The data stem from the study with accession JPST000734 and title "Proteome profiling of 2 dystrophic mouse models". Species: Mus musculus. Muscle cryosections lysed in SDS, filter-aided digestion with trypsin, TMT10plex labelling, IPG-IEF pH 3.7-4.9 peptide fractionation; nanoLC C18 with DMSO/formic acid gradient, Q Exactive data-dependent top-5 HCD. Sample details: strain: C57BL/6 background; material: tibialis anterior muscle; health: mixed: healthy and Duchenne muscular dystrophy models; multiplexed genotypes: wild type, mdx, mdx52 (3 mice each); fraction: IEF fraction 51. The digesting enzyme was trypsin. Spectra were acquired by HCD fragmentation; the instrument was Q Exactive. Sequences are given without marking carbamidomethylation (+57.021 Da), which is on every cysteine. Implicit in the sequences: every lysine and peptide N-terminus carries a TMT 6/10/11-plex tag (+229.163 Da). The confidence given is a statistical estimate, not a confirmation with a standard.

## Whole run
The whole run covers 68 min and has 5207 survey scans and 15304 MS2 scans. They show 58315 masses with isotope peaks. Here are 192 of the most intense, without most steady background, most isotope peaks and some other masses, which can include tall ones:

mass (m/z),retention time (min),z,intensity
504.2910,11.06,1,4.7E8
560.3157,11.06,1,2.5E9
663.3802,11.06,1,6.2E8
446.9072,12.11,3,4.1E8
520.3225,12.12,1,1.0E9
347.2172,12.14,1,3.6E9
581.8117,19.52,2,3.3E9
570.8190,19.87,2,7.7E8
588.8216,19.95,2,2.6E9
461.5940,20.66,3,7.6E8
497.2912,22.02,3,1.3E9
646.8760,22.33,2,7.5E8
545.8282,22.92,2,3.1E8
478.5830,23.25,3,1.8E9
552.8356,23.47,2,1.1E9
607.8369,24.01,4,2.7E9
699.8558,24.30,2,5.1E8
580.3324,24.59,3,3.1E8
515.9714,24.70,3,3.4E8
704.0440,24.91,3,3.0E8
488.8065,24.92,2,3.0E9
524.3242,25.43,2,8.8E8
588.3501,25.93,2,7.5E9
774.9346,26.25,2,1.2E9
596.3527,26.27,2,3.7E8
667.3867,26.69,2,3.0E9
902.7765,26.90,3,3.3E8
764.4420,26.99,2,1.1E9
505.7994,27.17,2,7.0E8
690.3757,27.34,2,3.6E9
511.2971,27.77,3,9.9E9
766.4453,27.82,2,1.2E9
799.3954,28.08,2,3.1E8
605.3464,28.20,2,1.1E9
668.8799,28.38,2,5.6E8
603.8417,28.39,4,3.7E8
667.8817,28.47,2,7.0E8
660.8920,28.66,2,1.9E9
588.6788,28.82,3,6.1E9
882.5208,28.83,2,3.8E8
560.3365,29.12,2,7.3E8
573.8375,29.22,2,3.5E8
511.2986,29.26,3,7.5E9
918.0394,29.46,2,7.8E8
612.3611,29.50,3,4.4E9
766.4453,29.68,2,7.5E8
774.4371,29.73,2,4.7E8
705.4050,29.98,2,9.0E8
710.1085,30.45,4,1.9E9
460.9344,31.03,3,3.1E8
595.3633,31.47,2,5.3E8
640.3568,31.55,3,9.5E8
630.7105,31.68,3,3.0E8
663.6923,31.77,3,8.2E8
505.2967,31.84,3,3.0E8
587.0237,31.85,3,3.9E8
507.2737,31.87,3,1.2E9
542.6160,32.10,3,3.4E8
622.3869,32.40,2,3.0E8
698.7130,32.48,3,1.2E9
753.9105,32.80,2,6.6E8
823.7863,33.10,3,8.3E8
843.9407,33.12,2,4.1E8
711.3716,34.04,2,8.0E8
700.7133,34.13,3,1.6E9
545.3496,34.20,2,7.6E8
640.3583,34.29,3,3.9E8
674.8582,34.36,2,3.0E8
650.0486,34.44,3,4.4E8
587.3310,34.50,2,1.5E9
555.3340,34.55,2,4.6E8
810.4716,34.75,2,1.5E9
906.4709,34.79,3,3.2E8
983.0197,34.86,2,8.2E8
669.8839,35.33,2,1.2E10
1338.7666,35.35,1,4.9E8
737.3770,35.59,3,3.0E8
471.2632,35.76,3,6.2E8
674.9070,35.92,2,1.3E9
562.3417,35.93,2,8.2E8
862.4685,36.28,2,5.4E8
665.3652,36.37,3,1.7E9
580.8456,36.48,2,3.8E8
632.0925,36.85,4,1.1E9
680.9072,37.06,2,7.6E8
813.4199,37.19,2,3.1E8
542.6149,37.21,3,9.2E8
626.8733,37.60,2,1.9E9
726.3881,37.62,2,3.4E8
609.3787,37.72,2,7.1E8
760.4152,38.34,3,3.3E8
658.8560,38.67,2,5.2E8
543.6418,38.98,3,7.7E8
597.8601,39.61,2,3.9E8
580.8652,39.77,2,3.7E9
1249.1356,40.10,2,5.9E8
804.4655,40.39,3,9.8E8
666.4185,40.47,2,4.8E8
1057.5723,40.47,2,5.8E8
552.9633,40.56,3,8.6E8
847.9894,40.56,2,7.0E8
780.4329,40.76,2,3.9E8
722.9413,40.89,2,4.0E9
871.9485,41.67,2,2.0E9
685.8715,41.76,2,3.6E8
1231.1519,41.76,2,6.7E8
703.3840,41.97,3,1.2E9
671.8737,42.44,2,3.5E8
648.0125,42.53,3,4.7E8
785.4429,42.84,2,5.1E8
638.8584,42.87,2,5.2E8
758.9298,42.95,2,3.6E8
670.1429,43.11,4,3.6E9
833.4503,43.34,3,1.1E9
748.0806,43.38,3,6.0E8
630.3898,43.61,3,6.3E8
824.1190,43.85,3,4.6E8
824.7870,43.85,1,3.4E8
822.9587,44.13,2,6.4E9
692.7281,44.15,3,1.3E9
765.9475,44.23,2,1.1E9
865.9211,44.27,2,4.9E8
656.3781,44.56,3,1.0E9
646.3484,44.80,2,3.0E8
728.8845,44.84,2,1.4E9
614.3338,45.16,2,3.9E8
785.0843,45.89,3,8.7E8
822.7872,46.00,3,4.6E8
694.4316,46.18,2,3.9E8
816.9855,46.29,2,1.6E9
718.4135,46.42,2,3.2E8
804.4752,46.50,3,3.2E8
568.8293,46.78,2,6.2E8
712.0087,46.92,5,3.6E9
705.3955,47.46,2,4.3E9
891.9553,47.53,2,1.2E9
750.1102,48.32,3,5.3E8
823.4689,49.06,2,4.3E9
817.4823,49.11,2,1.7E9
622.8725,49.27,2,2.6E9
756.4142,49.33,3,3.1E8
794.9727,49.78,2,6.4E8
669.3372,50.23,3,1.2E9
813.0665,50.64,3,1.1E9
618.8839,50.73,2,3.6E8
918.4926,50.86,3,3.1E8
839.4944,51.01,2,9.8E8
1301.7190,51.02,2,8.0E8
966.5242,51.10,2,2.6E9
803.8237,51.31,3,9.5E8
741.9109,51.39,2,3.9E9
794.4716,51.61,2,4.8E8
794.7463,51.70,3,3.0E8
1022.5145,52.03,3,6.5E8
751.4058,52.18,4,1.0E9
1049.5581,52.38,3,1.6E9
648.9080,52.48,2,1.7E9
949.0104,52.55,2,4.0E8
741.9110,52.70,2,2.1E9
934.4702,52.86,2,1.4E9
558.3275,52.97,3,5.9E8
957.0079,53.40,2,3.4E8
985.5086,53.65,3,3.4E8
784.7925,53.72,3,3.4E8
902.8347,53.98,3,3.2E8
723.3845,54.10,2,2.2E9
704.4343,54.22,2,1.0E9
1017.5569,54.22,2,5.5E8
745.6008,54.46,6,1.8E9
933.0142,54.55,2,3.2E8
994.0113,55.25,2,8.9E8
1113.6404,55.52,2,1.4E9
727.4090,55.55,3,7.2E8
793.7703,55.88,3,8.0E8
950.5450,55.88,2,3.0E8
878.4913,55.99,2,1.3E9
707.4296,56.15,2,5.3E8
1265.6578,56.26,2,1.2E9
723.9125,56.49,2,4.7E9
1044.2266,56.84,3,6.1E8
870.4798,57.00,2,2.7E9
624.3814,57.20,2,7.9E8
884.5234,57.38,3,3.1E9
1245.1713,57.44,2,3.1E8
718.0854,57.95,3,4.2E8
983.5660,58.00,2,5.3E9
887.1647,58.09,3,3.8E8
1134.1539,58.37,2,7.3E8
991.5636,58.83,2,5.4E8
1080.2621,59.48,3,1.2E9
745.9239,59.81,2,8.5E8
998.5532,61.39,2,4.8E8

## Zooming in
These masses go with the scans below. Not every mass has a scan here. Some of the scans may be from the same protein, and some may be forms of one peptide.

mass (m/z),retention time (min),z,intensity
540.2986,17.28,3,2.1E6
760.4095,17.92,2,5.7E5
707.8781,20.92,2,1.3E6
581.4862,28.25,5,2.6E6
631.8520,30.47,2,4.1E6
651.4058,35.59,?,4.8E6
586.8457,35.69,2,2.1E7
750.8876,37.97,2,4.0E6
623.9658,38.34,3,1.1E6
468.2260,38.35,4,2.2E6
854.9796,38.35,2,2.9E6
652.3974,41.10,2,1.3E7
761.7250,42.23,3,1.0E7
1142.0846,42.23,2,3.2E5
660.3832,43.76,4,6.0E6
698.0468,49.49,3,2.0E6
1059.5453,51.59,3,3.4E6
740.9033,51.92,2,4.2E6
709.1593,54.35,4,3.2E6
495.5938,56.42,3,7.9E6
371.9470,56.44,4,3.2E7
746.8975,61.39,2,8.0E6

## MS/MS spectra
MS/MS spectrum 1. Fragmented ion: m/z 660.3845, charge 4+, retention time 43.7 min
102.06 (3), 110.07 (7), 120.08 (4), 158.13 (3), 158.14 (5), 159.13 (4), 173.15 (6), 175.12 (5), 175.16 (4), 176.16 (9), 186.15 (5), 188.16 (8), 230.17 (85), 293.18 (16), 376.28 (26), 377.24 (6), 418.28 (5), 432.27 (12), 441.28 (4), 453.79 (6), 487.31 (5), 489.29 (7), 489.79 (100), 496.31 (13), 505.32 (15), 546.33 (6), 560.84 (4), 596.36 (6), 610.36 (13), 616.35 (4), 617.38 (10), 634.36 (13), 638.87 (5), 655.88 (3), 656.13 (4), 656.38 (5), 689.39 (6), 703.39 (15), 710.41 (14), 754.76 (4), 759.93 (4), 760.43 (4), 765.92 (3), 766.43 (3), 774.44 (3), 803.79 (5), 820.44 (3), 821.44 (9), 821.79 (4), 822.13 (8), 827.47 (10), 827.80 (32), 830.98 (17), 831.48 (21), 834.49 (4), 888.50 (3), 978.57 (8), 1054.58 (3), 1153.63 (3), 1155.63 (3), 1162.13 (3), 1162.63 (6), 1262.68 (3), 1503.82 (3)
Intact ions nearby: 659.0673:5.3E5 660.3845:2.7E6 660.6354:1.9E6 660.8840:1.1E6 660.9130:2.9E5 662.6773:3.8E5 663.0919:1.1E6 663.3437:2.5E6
Annotation:
mz,ion
102.06,immonium E
120.08,immonium F
230.17,tag ion
376.28,y_1
377.24,b_1
432.27,b_3^2
487.31,y_2-H2O
489.79,b_4^2
496.31,y_4^2
505.32,y_2
546.33,b_5^2
560.84,y_5^2
610.36,b_6^2
616.35,y_3-H2O
617.38,y_6^2
634.36,y_3
638.87,b_7^2
655.88,precursor-H2O^4
656.13,precursor-NH3^4
656.38,precursor-NH3^4+i
703.39,b_8^2
710.41,y_8^2
754.76,y_13^3
759.93,b_9^2
760.43,b_9^2+i
765.92,y_9-NH3^2
766.43,y_9-NH3^2+i
774.44,y_9^2
830.98,y_10^2
831.48,y_10^2+i
888.50,y_11^2
978.57,b_4
Likeliest peptide: FKEDLQGELEKEEK
Match confidence: very high

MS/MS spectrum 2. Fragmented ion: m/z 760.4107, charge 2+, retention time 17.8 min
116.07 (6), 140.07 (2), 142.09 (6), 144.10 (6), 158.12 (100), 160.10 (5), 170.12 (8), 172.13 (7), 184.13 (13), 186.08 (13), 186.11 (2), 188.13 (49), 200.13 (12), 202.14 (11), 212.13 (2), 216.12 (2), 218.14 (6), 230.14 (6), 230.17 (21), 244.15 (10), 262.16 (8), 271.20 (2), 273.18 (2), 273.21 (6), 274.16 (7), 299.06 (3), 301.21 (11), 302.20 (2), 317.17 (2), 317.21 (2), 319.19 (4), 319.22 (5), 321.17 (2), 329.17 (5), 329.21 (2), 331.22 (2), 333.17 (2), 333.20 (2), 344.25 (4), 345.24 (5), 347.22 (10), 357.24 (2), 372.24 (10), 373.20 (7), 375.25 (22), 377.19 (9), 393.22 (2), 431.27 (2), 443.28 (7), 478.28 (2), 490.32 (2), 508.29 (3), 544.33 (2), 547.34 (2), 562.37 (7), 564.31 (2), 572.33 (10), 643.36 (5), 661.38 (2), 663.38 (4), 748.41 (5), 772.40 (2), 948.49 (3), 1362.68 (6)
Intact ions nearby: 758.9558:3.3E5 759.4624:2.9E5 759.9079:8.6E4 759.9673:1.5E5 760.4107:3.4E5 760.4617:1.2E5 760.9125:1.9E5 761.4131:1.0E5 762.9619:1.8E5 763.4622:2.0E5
Annotation:
mz,ion
230.17,tag ion
273.21,a_1
301.21,b_1
344.25,a_2
372.24,b_2
443.28,b_3
490.32,y_3
544.33,a_4
547.34,y_4
572.33,b_4
643.36,b_5
661.38,y_6
748.41,y_7
772.40,b_6
948.49,y_9
Likeliest peptide: AAAEAESGGGGGK
Match confidence: high

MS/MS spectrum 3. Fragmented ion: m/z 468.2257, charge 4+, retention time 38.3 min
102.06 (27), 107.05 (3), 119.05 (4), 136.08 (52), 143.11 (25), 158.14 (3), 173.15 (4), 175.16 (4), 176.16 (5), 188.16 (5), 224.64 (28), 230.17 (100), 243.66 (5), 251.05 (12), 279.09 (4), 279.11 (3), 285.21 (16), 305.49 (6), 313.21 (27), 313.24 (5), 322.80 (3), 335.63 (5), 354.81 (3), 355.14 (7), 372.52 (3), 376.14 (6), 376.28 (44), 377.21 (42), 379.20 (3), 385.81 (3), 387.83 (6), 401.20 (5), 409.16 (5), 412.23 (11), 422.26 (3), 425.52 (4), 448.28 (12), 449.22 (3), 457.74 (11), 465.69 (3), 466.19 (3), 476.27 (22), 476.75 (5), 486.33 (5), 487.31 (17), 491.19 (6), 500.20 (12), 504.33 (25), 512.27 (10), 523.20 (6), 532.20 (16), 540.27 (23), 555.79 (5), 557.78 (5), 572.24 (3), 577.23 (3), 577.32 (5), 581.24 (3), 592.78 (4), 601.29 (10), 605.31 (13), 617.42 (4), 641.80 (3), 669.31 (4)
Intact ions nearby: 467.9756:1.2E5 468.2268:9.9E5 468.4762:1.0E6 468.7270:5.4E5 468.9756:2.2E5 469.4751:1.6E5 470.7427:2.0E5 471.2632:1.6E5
Annotation:
mz,ion
102.06,immonium E
136.08,immonium Y
230.17,tag ion
376.28,y_1
377.21,b_1
476.27,b_2-CH4SO
486.33,y_2-H2O
487.31,y_2-NH3
504.33,y_2
512.27,a_2
540.27,b_2
557.78,y_7^2
592.78,y_8-NH3^2
601.29,y_8^2
605.31,b_3-CH4SO
617.42,y_3
669.31,b_3
Likeliest peptide: M[Oxidation]YESAECVIQK with a calcium ion in place of two protons (+37.947 Da) (unlocalised)
Match confidence: high

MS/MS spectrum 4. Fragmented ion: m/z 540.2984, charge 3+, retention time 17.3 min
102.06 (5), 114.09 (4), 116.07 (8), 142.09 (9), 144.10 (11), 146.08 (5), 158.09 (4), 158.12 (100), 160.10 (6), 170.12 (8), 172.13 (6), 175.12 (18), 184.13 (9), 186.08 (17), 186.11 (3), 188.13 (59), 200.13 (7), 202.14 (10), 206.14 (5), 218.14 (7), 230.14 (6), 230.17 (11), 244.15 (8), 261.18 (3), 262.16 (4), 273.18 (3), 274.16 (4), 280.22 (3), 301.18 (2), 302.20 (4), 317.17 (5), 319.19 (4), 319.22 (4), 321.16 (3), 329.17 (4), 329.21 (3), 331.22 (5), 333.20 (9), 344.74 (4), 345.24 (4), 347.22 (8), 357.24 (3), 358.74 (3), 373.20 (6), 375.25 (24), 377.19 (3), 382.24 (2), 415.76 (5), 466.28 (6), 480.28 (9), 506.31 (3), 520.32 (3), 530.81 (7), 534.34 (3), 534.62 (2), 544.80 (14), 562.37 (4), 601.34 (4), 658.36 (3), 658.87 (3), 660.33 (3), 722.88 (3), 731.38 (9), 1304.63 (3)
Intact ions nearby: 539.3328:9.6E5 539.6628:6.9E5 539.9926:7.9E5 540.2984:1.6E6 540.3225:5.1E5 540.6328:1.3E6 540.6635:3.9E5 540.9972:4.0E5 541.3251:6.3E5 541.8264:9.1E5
Annotation:
mz,ion
102.06,immonium E
158.09,y_1-NH3
175.12,y_1
230.17,tag ion
358.74,b_2^2
415.76,b_3^2
480.28,b_4^2
534.62,precursor-NH3^3
544.80,b_5^2
601.34,b_6^2
658.36,b_7^2
658.87,b_7^2+i
660.33,y_5
Likeliest peptide: KENEELNER
Match confidence: high

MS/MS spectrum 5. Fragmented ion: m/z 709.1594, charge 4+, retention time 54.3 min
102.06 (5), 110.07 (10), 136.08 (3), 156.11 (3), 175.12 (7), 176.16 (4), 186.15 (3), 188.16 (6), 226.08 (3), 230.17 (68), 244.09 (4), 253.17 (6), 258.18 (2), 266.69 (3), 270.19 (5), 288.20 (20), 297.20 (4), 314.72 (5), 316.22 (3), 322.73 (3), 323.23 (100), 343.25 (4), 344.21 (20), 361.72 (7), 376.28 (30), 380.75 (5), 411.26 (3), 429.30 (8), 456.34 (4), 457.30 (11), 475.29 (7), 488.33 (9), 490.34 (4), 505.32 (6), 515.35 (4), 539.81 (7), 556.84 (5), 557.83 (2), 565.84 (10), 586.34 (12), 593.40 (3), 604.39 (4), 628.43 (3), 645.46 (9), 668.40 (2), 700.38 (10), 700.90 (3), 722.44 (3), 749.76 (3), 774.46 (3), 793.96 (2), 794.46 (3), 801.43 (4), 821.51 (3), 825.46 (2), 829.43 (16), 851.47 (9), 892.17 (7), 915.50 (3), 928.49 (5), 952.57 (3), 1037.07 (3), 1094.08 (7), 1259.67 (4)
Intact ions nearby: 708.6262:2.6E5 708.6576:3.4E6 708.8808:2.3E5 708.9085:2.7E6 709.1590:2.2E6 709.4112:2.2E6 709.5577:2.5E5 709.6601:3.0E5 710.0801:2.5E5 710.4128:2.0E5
Annotation:
mz,ion
102.06,immonium E
226.08,internal EN-H2O
230.17,tag ion
244.09,internal EN
258.18,y_2-NH3^2
266.69,y_2^2
270.19,internal LR
314.72,y_3-NH3^2
316.22,a_1
323.23,y_3^2
344.21,b_1
376.28,y_1
380.75,y_4^2
429.30,a_2
457.30,b_2
515.35,y_2-NH3
556.84,y_7-H2O^2
565.84,y_7^2
586.34,b_3
628.43,y_3-NH3
645.46,y_3
668.40,y_13^3
700.38,b_4
793.96,b_10^2
794.46,b_10^2+i
801.43,a_5
829.43,b_5
851.47,b_11^2
915.50,b_12^2
928.49,b_6
952.57,y_12^2
1094.08,b_15^2
Likeliest peptide: NIENEVSTLKDQLEDLRK as its M+2 isotope
Match confidence: very high

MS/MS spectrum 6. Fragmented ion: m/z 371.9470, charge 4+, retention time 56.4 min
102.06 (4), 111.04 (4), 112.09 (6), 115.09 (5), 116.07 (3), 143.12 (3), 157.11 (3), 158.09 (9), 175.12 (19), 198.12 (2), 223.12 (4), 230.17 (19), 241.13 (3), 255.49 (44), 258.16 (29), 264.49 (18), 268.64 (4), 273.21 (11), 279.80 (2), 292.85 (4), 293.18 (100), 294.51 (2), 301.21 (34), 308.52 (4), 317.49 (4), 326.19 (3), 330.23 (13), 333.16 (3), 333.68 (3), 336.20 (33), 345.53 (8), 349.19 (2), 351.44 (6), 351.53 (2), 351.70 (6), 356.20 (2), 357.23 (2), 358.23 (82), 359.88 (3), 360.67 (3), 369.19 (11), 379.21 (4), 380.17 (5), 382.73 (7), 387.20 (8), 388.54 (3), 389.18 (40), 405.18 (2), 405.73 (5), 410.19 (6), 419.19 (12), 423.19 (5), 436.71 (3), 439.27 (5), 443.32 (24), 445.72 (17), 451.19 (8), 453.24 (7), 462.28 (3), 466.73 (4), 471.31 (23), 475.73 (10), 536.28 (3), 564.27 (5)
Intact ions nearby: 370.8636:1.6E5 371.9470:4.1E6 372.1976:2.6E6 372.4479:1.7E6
Annotation:
mz,ion
102.06,immonium E
112.09,immonium R-NH3
157.11,y_1-H2O
158.09,y_1-NH3
175.12,y_1
230.17,tag ion
258.16,y_2-CH4SO
273.21,a_1
301.21,b_1
330.23,a_2
358.23,b_2
387.20,y_3-CH4SO
443.32,a_3
451.19,internal GLLE[Cation:Ca]
471.31,b_3
564.27,y_9^2
Likeliest peptide: AGLLGLLEEM[Oxidation]R, carrying a calcium ion in place of two protons (+37.947 Da) at an undetermined site
Match confidence: high

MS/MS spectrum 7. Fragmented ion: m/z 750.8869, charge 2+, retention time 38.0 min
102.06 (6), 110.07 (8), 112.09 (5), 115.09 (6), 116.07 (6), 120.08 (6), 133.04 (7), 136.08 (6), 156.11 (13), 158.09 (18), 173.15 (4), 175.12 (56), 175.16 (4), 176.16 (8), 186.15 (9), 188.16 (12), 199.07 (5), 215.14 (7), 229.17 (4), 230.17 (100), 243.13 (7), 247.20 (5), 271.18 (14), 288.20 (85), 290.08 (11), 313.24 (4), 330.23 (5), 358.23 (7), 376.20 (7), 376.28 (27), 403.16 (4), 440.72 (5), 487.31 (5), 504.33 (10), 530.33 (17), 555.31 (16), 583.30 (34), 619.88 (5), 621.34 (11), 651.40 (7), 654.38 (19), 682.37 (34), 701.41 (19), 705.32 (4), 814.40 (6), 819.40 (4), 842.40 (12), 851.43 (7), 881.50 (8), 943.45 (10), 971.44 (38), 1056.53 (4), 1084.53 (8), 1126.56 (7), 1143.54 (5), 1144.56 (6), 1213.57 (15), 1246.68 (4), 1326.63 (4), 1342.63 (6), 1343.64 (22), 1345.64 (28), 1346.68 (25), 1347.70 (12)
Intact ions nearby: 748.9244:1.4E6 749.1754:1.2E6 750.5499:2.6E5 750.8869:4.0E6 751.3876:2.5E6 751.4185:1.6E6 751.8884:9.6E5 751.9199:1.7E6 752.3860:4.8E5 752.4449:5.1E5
Annotation:
mz,ion
102.06,immonium E
112.09,immonium R-NH3
133.04,immonium C(cam)
158.09,y_1-NH3
175.12,y_1
215.14,internal EL-CO
230.17,tag ion
243.13,internal EL
271.18,y_2-NH3
288.20,y_2
290.08,internal CE
330.23,a_1
358.23,b_1
403.16,internal CEL
530.33,y_4
555.31,a_4
583.30,b_4
654.38,a_5
682.37,b_5
814.40,a_6
819.40,y_6
842.40,b_6
943.45,a_7
971.44,b_7
1056.53,a_8
1084.53,b_8
1143.54,y_10
1144.56,y_10+i
1213.57,b_9
Likeliest peptide: QD[Dehydrated]GAVCELEIR
Match confidence: high

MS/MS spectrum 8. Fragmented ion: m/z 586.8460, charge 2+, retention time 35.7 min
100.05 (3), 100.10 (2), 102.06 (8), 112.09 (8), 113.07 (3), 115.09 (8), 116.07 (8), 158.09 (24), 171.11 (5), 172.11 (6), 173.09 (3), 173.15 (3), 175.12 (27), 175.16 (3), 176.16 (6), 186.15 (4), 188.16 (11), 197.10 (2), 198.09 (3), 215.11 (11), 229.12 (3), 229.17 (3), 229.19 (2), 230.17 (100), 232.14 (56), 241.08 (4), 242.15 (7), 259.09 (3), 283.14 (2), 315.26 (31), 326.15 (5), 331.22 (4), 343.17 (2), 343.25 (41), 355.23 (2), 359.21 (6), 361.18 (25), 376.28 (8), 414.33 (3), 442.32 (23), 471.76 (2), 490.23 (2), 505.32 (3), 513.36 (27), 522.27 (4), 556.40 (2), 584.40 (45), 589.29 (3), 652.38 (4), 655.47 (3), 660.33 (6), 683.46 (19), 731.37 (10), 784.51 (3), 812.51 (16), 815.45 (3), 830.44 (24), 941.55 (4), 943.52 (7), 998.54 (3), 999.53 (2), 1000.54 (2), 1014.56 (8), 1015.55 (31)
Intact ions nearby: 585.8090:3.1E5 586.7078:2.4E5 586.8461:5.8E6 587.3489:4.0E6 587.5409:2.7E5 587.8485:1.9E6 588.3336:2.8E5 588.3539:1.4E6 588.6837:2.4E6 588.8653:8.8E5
Annotation:
mz,ion
102.06,immonium E
112.09,immonium R-NH3
158.09,y_1-NH3
171.11,internal VA
175.12,y_1
215.11,y_2-NH3
229.12,internal VE
230.17,tag ion
232.14,y_2
241.08,internal EE-H2O
242.15,internal VAA
259.09,internal EE
315.26,a_1
343.17,y_3-H2O
343.25,b_1
361.18,y_3
414.33,a_2
442.32,b_2
490.23,y_4
513.36,b_3
556.40,a_4
584.40,b_4
589.29,y_5
655.47,a_5
660.33,y_6
683.46,b_5
731.37,y_7
784.51,a_6
812.51,b_6
830.44,y_8
941.55,b_7
Likeliest peptide: IVAAVEEGR
Match confidence: very high

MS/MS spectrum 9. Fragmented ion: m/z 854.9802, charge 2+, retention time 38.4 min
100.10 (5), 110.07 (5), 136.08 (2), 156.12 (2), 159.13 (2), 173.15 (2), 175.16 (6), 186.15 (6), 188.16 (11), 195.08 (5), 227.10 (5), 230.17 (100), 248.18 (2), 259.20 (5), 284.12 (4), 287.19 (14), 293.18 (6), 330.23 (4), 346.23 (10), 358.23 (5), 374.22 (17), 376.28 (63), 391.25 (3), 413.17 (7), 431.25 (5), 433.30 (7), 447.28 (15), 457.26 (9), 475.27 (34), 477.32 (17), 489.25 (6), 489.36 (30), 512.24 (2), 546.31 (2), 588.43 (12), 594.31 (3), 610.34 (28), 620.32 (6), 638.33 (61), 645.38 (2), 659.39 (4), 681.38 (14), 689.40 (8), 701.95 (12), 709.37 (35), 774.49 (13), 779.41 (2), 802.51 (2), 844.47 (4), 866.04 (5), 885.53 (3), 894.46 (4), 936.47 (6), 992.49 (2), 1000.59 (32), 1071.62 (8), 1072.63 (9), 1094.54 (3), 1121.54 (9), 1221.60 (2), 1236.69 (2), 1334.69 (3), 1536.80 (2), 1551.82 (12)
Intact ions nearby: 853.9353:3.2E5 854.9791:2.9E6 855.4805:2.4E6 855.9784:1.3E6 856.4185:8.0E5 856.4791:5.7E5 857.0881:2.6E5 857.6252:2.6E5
Annotation:
mz,ion
136.08,immonium Y
227.10,internal PE
230.17,tag ion
259.20,a_1
284.12,internal PEG
287.19,b_1
346.23,a_2
374.22,b_2
376.28,y_1
413.17,internal PEGE
447.28,a_3
457.26,b_3-H2O
475.27,b_3
489.36,y_2
512.24,internal PEGEV
588.43,y_3
610.34,a_4
620.32,b_4-H2O
638.33,b_4
681.38,a_5
709.37,b_5
774.49,y_5
885.53,y_6-H2O
992.49,b_8
1000.59,y_7
1071.62,y_8
1072.63,y_8+i
1121.54,b_9
Likeliest peptide: GSTYAPEGEVLK
Match confidence: very high

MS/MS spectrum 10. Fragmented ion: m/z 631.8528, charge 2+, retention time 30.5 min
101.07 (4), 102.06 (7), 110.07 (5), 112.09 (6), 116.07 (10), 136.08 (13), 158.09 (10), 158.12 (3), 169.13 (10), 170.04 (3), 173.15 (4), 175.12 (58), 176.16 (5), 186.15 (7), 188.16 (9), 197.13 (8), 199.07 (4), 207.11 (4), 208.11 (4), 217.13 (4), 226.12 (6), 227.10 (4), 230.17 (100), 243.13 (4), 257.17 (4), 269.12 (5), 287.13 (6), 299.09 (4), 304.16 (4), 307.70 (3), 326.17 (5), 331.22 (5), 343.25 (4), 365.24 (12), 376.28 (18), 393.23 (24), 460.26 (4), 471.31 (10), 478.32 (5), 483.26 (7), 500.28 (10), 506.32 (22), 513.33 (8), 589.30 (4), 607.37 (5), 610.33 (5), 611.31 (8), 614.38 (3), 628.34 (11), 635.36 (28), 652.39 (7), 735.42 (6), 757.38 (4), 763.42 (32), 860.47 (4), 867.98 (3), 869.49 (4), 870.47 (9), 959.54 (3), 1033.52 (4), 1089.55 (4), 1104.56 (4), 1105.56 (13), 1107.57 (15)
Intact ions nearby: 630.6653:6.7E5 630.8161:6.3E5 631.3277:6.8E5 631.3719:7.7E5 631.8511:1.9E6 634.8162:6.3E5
Annotation:
mz,ion
101.07,immonium Q
102.06,immonium E
112.09,immonium R-NH3
136.08,immonium Y
158.09,y_1-NH3
169.13,internal PV-CO
175.12,y_1
197.13,internal PV
226.12,internal QP
230.17,tag ion
243.13,internal LE
287.13,y_2-NH3
304.16,y_2
326.17,internal PVE
365.24,a_1
393.23,b_1
478.32,a_2
483.26,y_4-NH3
500.28,y_4
506.32,b_2
607.37,a_3
610.33,y_5-H2O
611.31,y_5-NH3
628.34,y_5
635.36,b_3
735.42,a_4
757.38,y_6
763.42,b_4
860.47,b_5
870.47,y_7
959.54,b_6
Likeliest peptide: YLEQPVER
Match confidence: very high

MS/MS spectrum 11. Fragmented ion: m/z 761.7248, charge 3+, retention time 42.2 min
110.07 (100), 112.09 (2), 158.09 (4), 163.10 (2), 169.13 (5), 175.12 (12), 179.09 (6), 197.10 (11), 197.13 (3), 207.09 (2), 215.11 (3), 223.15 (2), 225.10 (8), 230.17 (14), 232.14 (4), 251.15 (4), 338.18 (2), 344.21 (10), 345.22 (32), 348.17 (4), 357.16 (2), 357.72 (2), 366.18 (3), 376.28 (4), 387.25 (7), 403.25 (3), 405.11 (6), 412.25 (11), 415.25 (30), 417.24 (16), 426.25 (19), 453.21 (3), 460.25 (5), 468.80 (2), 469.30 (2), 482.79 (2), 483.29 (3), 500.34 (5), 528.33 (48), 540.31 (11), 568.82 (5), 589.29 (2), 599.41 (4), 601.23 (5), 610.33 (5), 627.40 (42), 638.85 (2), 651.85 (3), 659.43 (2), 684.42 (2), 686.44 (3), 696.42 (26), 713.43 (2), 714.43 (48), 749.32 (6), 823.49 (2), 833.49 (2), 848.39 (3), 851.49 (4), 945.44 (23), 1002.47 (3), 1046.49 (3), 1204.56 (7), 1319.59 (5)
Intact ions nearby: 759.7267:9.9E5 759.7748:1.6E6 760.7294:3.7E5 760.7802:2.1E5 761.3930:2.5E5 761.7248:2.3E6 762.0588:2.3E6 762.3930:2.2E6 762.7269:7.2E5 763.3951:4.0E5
Annotation:
mz,ion
110.07,immonium H
112.09,immonium R-NH3
158.09,y_1-NH3
169.13,internal PV-CO
175.12,y_1
197.10,internal SH-CO
197.13,internal PV
207.09,internal SH-H2O
215.11,y_2-NH3
223.15,internal HL-CO
225.10,internal SH
230.17,tag ion
232.14,y_2
251.15,internal HL
338.18,internal SHL
344.21,b_1
345.22,y_3
357.16,internal PVC
366.18,internal HLD
387.25,a_2
405.11,internal CED
415.25,b_2
417.24,b_6-H2O^2
426.25,b_6^2
453.21,internal SHLD
460.25,y_4
482.79,b_7^2
500.34,a_3
528.33,b_3
540.31,b_8^2
568.82,b_9^2
589.29,y_5
599.41,a_4
601.23,internal PVCED
610.33,b_10-H2O^2
627.40,b_4
686.44,a_5
696.42,b_5-H2O
714.43,b_5
749.32,y_6
823.49,a_6
833.49,b_6-H2O
848.39,y_7
851.49,b_6
945.44,y_8
1046.49,y_9
1204.56,y_11
1319.59,y_12
Likeliest peptide: NALVSHLDGTTPVCEDIGR
Match confidence: very high

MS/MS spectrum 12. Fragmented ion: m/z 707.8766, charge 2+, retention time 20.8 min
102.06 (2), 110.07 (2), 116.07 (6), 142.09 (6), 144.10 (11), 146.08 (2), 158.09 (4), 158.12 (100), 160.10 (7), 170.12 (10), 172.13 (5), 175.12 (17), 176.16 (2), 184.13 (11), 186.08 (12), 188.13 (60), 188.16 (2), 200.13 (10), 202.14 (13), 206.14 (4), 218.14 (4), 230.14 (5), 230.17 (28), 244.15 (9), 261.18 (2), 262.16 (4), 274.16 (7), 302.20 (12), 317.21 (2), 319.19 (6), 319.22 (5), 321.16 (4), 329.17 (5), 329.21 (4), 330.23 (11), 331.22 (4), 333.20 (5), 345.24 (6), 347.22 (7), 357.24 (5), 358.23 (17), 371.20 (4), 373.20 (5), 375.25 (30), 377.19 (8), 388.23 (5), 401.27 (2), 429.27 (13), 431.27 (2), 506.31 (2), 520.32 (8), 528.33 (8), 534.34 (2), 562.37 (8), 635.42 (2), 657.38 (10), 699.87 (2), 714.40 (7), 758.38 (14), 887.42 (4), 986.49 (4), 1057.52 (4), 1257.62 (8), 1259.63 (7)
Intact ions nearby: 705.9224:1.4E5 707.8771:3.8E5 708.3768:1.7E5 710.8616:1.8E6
Annotation:
mz,ion
102.06,immonium E
158.09,y_1-NH3
175.12,y_1
230.17,tag ion
330.23,a_1
358.23,b_1
371.20,y_3-NH3
388.23,y_3
401.27,a_2
429.27,b_2
528.33,b_3
657.38,b_4
714.40,b_5
758.38,y_7
887.42,y_8
986.49,y_9
1057.52,y_10
Likeliest peptide: QAVEGPSENVR
Match confidence: very high

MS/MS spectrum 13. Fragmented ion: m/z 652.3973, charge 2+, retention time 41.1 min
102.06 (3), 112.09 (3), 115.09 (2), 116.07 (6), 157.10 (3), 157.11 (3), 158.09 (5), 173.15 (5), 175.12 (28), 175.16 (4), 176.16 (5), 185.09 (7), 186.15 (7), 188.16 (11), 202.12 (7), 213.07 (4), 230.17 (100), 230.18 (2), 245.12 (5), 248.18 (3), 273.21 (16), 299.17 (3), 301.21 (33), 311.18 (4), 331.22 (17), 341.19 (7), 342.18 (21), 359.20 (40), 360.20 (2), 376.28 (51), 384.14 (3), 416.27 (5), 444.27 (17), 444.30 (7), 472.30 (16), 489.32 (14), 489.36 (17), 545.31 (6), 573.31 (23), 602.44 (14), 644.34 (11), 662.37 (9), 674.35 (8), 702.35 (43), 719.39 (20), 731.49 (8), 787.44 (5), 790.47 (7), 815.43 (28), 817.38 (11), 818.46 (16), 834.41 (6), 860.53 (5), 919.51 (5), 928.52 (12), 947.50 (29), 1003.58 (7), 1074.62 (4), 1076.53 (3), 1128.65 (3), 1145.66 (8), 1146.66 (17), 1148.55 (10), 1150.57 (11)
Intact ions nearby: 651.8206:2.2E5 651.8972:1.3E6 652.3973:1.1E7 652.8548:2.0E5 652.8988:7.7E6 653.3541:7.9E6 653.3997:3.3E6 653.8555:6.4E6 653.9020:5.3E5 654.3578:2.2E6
Annotation:
mz,ion
102.06,immonium E
230.17,tag ion
273.21,a_1
301.21,b_1
376.28,y_1
416.27,a_2
444.27,b_2
489.36,y_2
545.31,a_3
573.31,b_3
602.44,y_3
674.35,a_4
702.35,b_4
731.49,y_4
787.44,a_5
815.43,b_5
860.53,y_5
928.52,b_6
1003.58,y_6
Likeliest peptide: AE[Methyl]EELIK
Match confidence: high

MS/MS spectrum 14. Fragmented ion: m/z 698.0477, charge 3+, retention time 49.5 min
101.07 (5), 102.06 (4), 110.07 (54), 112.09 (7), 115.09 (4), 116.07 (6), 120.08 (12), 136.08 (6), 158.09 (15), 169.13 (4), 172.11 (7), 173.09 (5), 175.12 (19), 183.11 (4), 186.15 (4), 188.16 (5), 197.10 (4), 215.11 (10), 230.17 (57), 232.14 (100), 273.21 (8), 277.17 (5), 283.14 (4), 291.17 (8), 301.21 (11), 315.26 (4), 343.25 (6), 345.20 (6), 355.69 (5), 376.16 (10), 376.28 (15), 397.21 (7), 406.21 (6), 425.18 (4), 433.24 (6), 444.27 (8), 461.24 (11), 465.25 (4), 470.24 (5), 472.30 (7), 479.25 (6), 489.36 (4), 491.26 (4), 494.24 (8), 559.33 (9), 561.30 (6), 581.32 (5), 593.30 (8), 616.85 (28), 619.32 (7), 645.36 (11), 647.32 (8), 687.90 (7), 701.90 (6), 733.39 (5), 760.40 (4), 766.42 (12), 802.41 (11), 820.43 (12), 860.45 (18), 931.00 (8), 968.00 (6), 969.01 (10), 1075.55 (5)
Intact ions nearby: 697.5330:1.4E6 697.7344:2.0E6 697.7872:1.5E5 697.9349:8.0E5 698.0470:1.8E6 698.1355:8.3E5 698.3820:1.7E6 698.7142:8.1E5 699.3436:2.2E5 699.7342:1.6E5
Annotation:
mz,ion
102.06,immonium E
112.09,immonium R-NH3
158.09,y_1-NH3
175.12,y_1
215.11,y_2-NH3
230.17,tag ion
232.14,y_2
273.21,a_1
301.21,b_1
433.24,a_2
461.24,b_2
559.33,b_5^2
561.30,y_5
616.85,b_6^2
619.32,a_3
645.36,b_7^2
647.32,b_3
701.90,b_8^2
760.40,b_4
766.42,b_9^2
860.45,y_8
931.00,b_12^2
Likeliest peptide: ACWLKDGIELTDGR
Match confidence: very high

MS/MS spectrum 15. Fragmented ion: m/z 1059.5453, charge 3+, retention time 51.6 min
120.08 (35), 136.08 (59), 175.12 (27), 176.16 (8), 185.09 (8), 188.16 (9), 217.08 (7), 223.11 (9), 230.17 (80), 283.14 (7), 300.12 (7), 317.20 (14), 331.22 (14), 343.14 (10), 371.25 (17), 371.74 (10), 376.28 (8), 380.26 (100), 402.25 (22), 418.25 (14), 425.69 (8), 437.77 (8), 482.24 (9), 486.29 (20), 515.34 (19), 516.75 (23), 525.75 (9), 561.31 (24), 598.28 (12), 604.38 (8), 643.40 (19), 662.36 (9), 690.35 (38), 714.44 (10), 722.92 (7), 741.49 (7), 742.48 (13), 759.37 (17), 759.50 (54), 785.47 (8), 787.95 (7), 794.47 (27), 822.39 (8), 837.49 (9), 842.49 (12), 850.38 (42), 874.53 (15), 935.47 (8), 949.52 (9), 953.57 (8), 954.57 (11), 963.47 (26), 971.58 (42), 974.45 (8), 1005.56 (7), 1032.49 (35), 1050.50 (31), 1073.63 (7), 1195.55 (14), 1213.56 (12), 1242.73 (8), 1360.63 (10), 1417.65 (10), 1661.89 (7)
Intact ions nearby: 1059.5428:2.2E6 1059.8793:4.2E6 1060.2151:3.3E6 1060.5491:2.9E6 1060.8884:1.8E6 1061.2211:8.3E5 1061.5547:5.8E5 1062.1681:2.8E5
Annotation:
mz,ion
120.08,immonium F
136.08,immonium Y
175.12,y_1
217.08,internal SE
230.17,tag ion
317.20,b_1
371.74,y_4-NH3^2
380.26,y_4^2
418.25,b_2
437.77,y_5^2
486.29,y_6^2
561.31,b_3
662.36,a_4
690.35,b_4
722.92,y_11^2
741.49,y_4-H2O
742.48,y_4-NH3
759.50,y_4
822.39,a_5
850.38,b_5
874.53,y_5
935.47,a_6
953.57,y_6-H2O
963.47,b_6
971.58,y_6
1032.49,b_7-H2O
1050.50,b_7
1195.55,b_8-H2O
1213.56,b_8
1242.73,y_9
1360.63,b_9
1417.65,b_10
Likeliest peptide: STE[Methyl]ECLSYFGVSETTGLTPDQVKR
Match confidence: high

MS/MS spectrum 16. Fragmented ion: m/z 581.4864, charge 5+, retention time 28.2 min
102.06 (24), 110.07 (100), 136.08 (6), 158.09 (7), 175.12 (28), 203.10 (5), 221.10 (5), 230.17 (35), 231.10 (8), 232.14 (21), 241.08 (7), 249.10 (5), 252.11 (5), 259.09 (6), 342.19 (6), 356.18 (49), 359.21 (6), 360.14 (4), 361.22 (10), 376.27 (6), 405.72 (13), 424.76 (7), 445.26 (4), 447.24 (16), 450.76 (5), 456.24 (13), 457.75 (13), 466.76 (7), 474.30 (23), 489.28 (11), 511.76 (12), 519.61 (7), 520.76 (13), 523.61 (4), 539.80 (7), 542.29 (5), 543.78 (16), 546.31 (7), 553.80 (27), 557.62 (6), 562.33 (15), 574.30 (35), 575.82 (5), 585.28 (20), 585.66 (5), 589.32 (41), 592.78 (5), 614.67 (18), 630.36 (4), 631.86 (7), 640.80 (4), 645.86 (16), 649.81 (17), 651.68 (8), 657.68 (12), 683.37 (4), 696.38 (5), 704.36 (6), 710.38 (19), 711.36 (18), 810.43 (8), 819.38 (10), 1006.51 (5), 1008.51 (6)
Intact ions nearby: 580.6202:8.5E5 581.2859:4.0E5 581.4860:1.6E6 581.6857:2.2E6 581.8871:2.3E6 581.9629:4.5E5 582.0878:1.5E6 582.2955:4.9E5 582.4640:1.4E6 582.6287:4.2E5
Annotation:
mz,ion
102.06,immonium E
110.07,immonium H
136.08,immonium Y
158.09,y_1-NH3
175.12,y_1
230.17,tag ion
252.11,internal GGH
361.22,y_3
424.76,b_3^2
474.30,y_4
489.28,b_4^2
519.61,b_9^3
553.80,b_5^2
557.62,b_10^3
589.32,b_6^2
645.86,b_7^2
704.36,y_6
710.38,b_8^2
819.38,y_7
Likeliest peptide: CTKEEAIEHNYGGHDDDLSVR
Match confidence: very high

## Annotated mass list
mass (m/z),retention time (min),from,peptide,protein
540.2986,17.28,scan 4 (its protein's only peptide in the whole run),KENEELNER,Rock1 (rests on one peptide)
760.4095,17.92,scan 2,AAAEAESGGGGGK,Myh1
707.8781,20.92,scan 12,QAVEGPSENVR,Uqcrc1
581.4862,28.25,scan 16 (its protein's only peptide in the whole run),CTKEEAIEHNYGGHDDDLSVR,Usp7 (rests on one peptide)
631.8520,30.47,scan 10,YLEQPVER,Obscn
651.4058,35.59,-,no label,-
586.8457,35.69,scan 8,IVAAVEEGR,Atp2a1 (or a close relative)
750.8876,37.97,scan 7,QD[Dehydrated]GAVCELEIR,Obscn
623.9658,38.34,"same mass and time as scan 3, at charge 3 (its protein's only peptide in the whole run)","M[Oxidation]YESAECVIQK, carrying a calcium ion in place of two protons (+37.947 Da) at an undetermined site",Gimap4 (rests on one peptide)
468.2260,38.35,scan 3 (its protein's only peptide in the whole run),"M[Oxidation]YESAECVIQK plus a calcium ion in place of two protons (+37.947 Da), site not determined",Gimap4 (rests on one peptide)
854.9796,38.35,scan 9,GSTYAPEGEVLK,Atp2a1
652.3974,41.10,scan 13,AE[Methyl]EELIK,Bin1 (or a close relative)
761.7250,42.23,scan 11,NALVSHLDGTTPVCEDIGR,Uqcrc1
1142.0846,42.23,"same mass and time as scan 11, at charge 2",NALVSHLDGTTPVCEDIGR,Uqcrc1
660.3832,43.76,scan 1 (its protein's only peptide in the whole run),FKEDLQGELEKEEK,Trim7 (rests on one peptide)
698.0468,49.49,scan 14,ACWLKDGIELTDGR,Obscn
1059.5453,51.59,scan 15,STE[Methyl]ECLSYFGVSETTGLTPDQVKR,Atp2a1
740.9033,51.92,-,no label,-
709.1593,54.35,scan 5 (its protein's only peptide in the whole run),NIENEVSTLKDQLEDLRK as its M+2 isotope,Rock1 (rests on one peptide)
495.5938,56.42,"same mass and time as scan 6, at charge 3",AGLLGLLEEM[Oxidation]R with a calcium ion in place of two protons (+37.947 Da); the site is not settled,Myh1 (or a close relative)
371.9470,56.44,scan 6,"AGLLGLLEEM[Oxidation]R, carrying a calcium ion in place of two protons (+37.947 Da) at an undetermined site",Myh1 (or a close relative)
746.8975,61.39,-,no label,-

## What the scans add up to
- Scans 2 and 6: 2 peptides of Myosin-1 (Myh1, Q5SX40). These scans cover residues 629-641 and 774-784 of its 1942 residues. 1 of the peptides could also come from a close relative.
- Scans 4 and 5: 2 peptides of Rho-associated protein kinase 1 (Rock1, P70335). These scans cover residues 511-528 and 957-965 of its 1354 residues.
- Scans 7, 10 and 14: 3 peptides of Obscurin (Obscn, A2AAJ9). These scans cover residues 4795-4805, 5878-5891 and 6777-6784 of its 8886 residues.
- Scans 8, 9 and 15: 3 peptides of Sarcoplasmic/endoplasmic reticulum calcium ATPase 1 (Atp2a1, Q8R429). These scans cover residues 8-31, 386-397 and 743-751 of its 994 residues. 1 of the peptides could also come from a close relative.
- Scans 11 and 12: 2 peptides of Cytochrome b-c1 complex subunit 1, mitochondrial (Uqcrc1, Q9CZ13). These scans cover residues 199-209 and 397-415 of its 480 residues.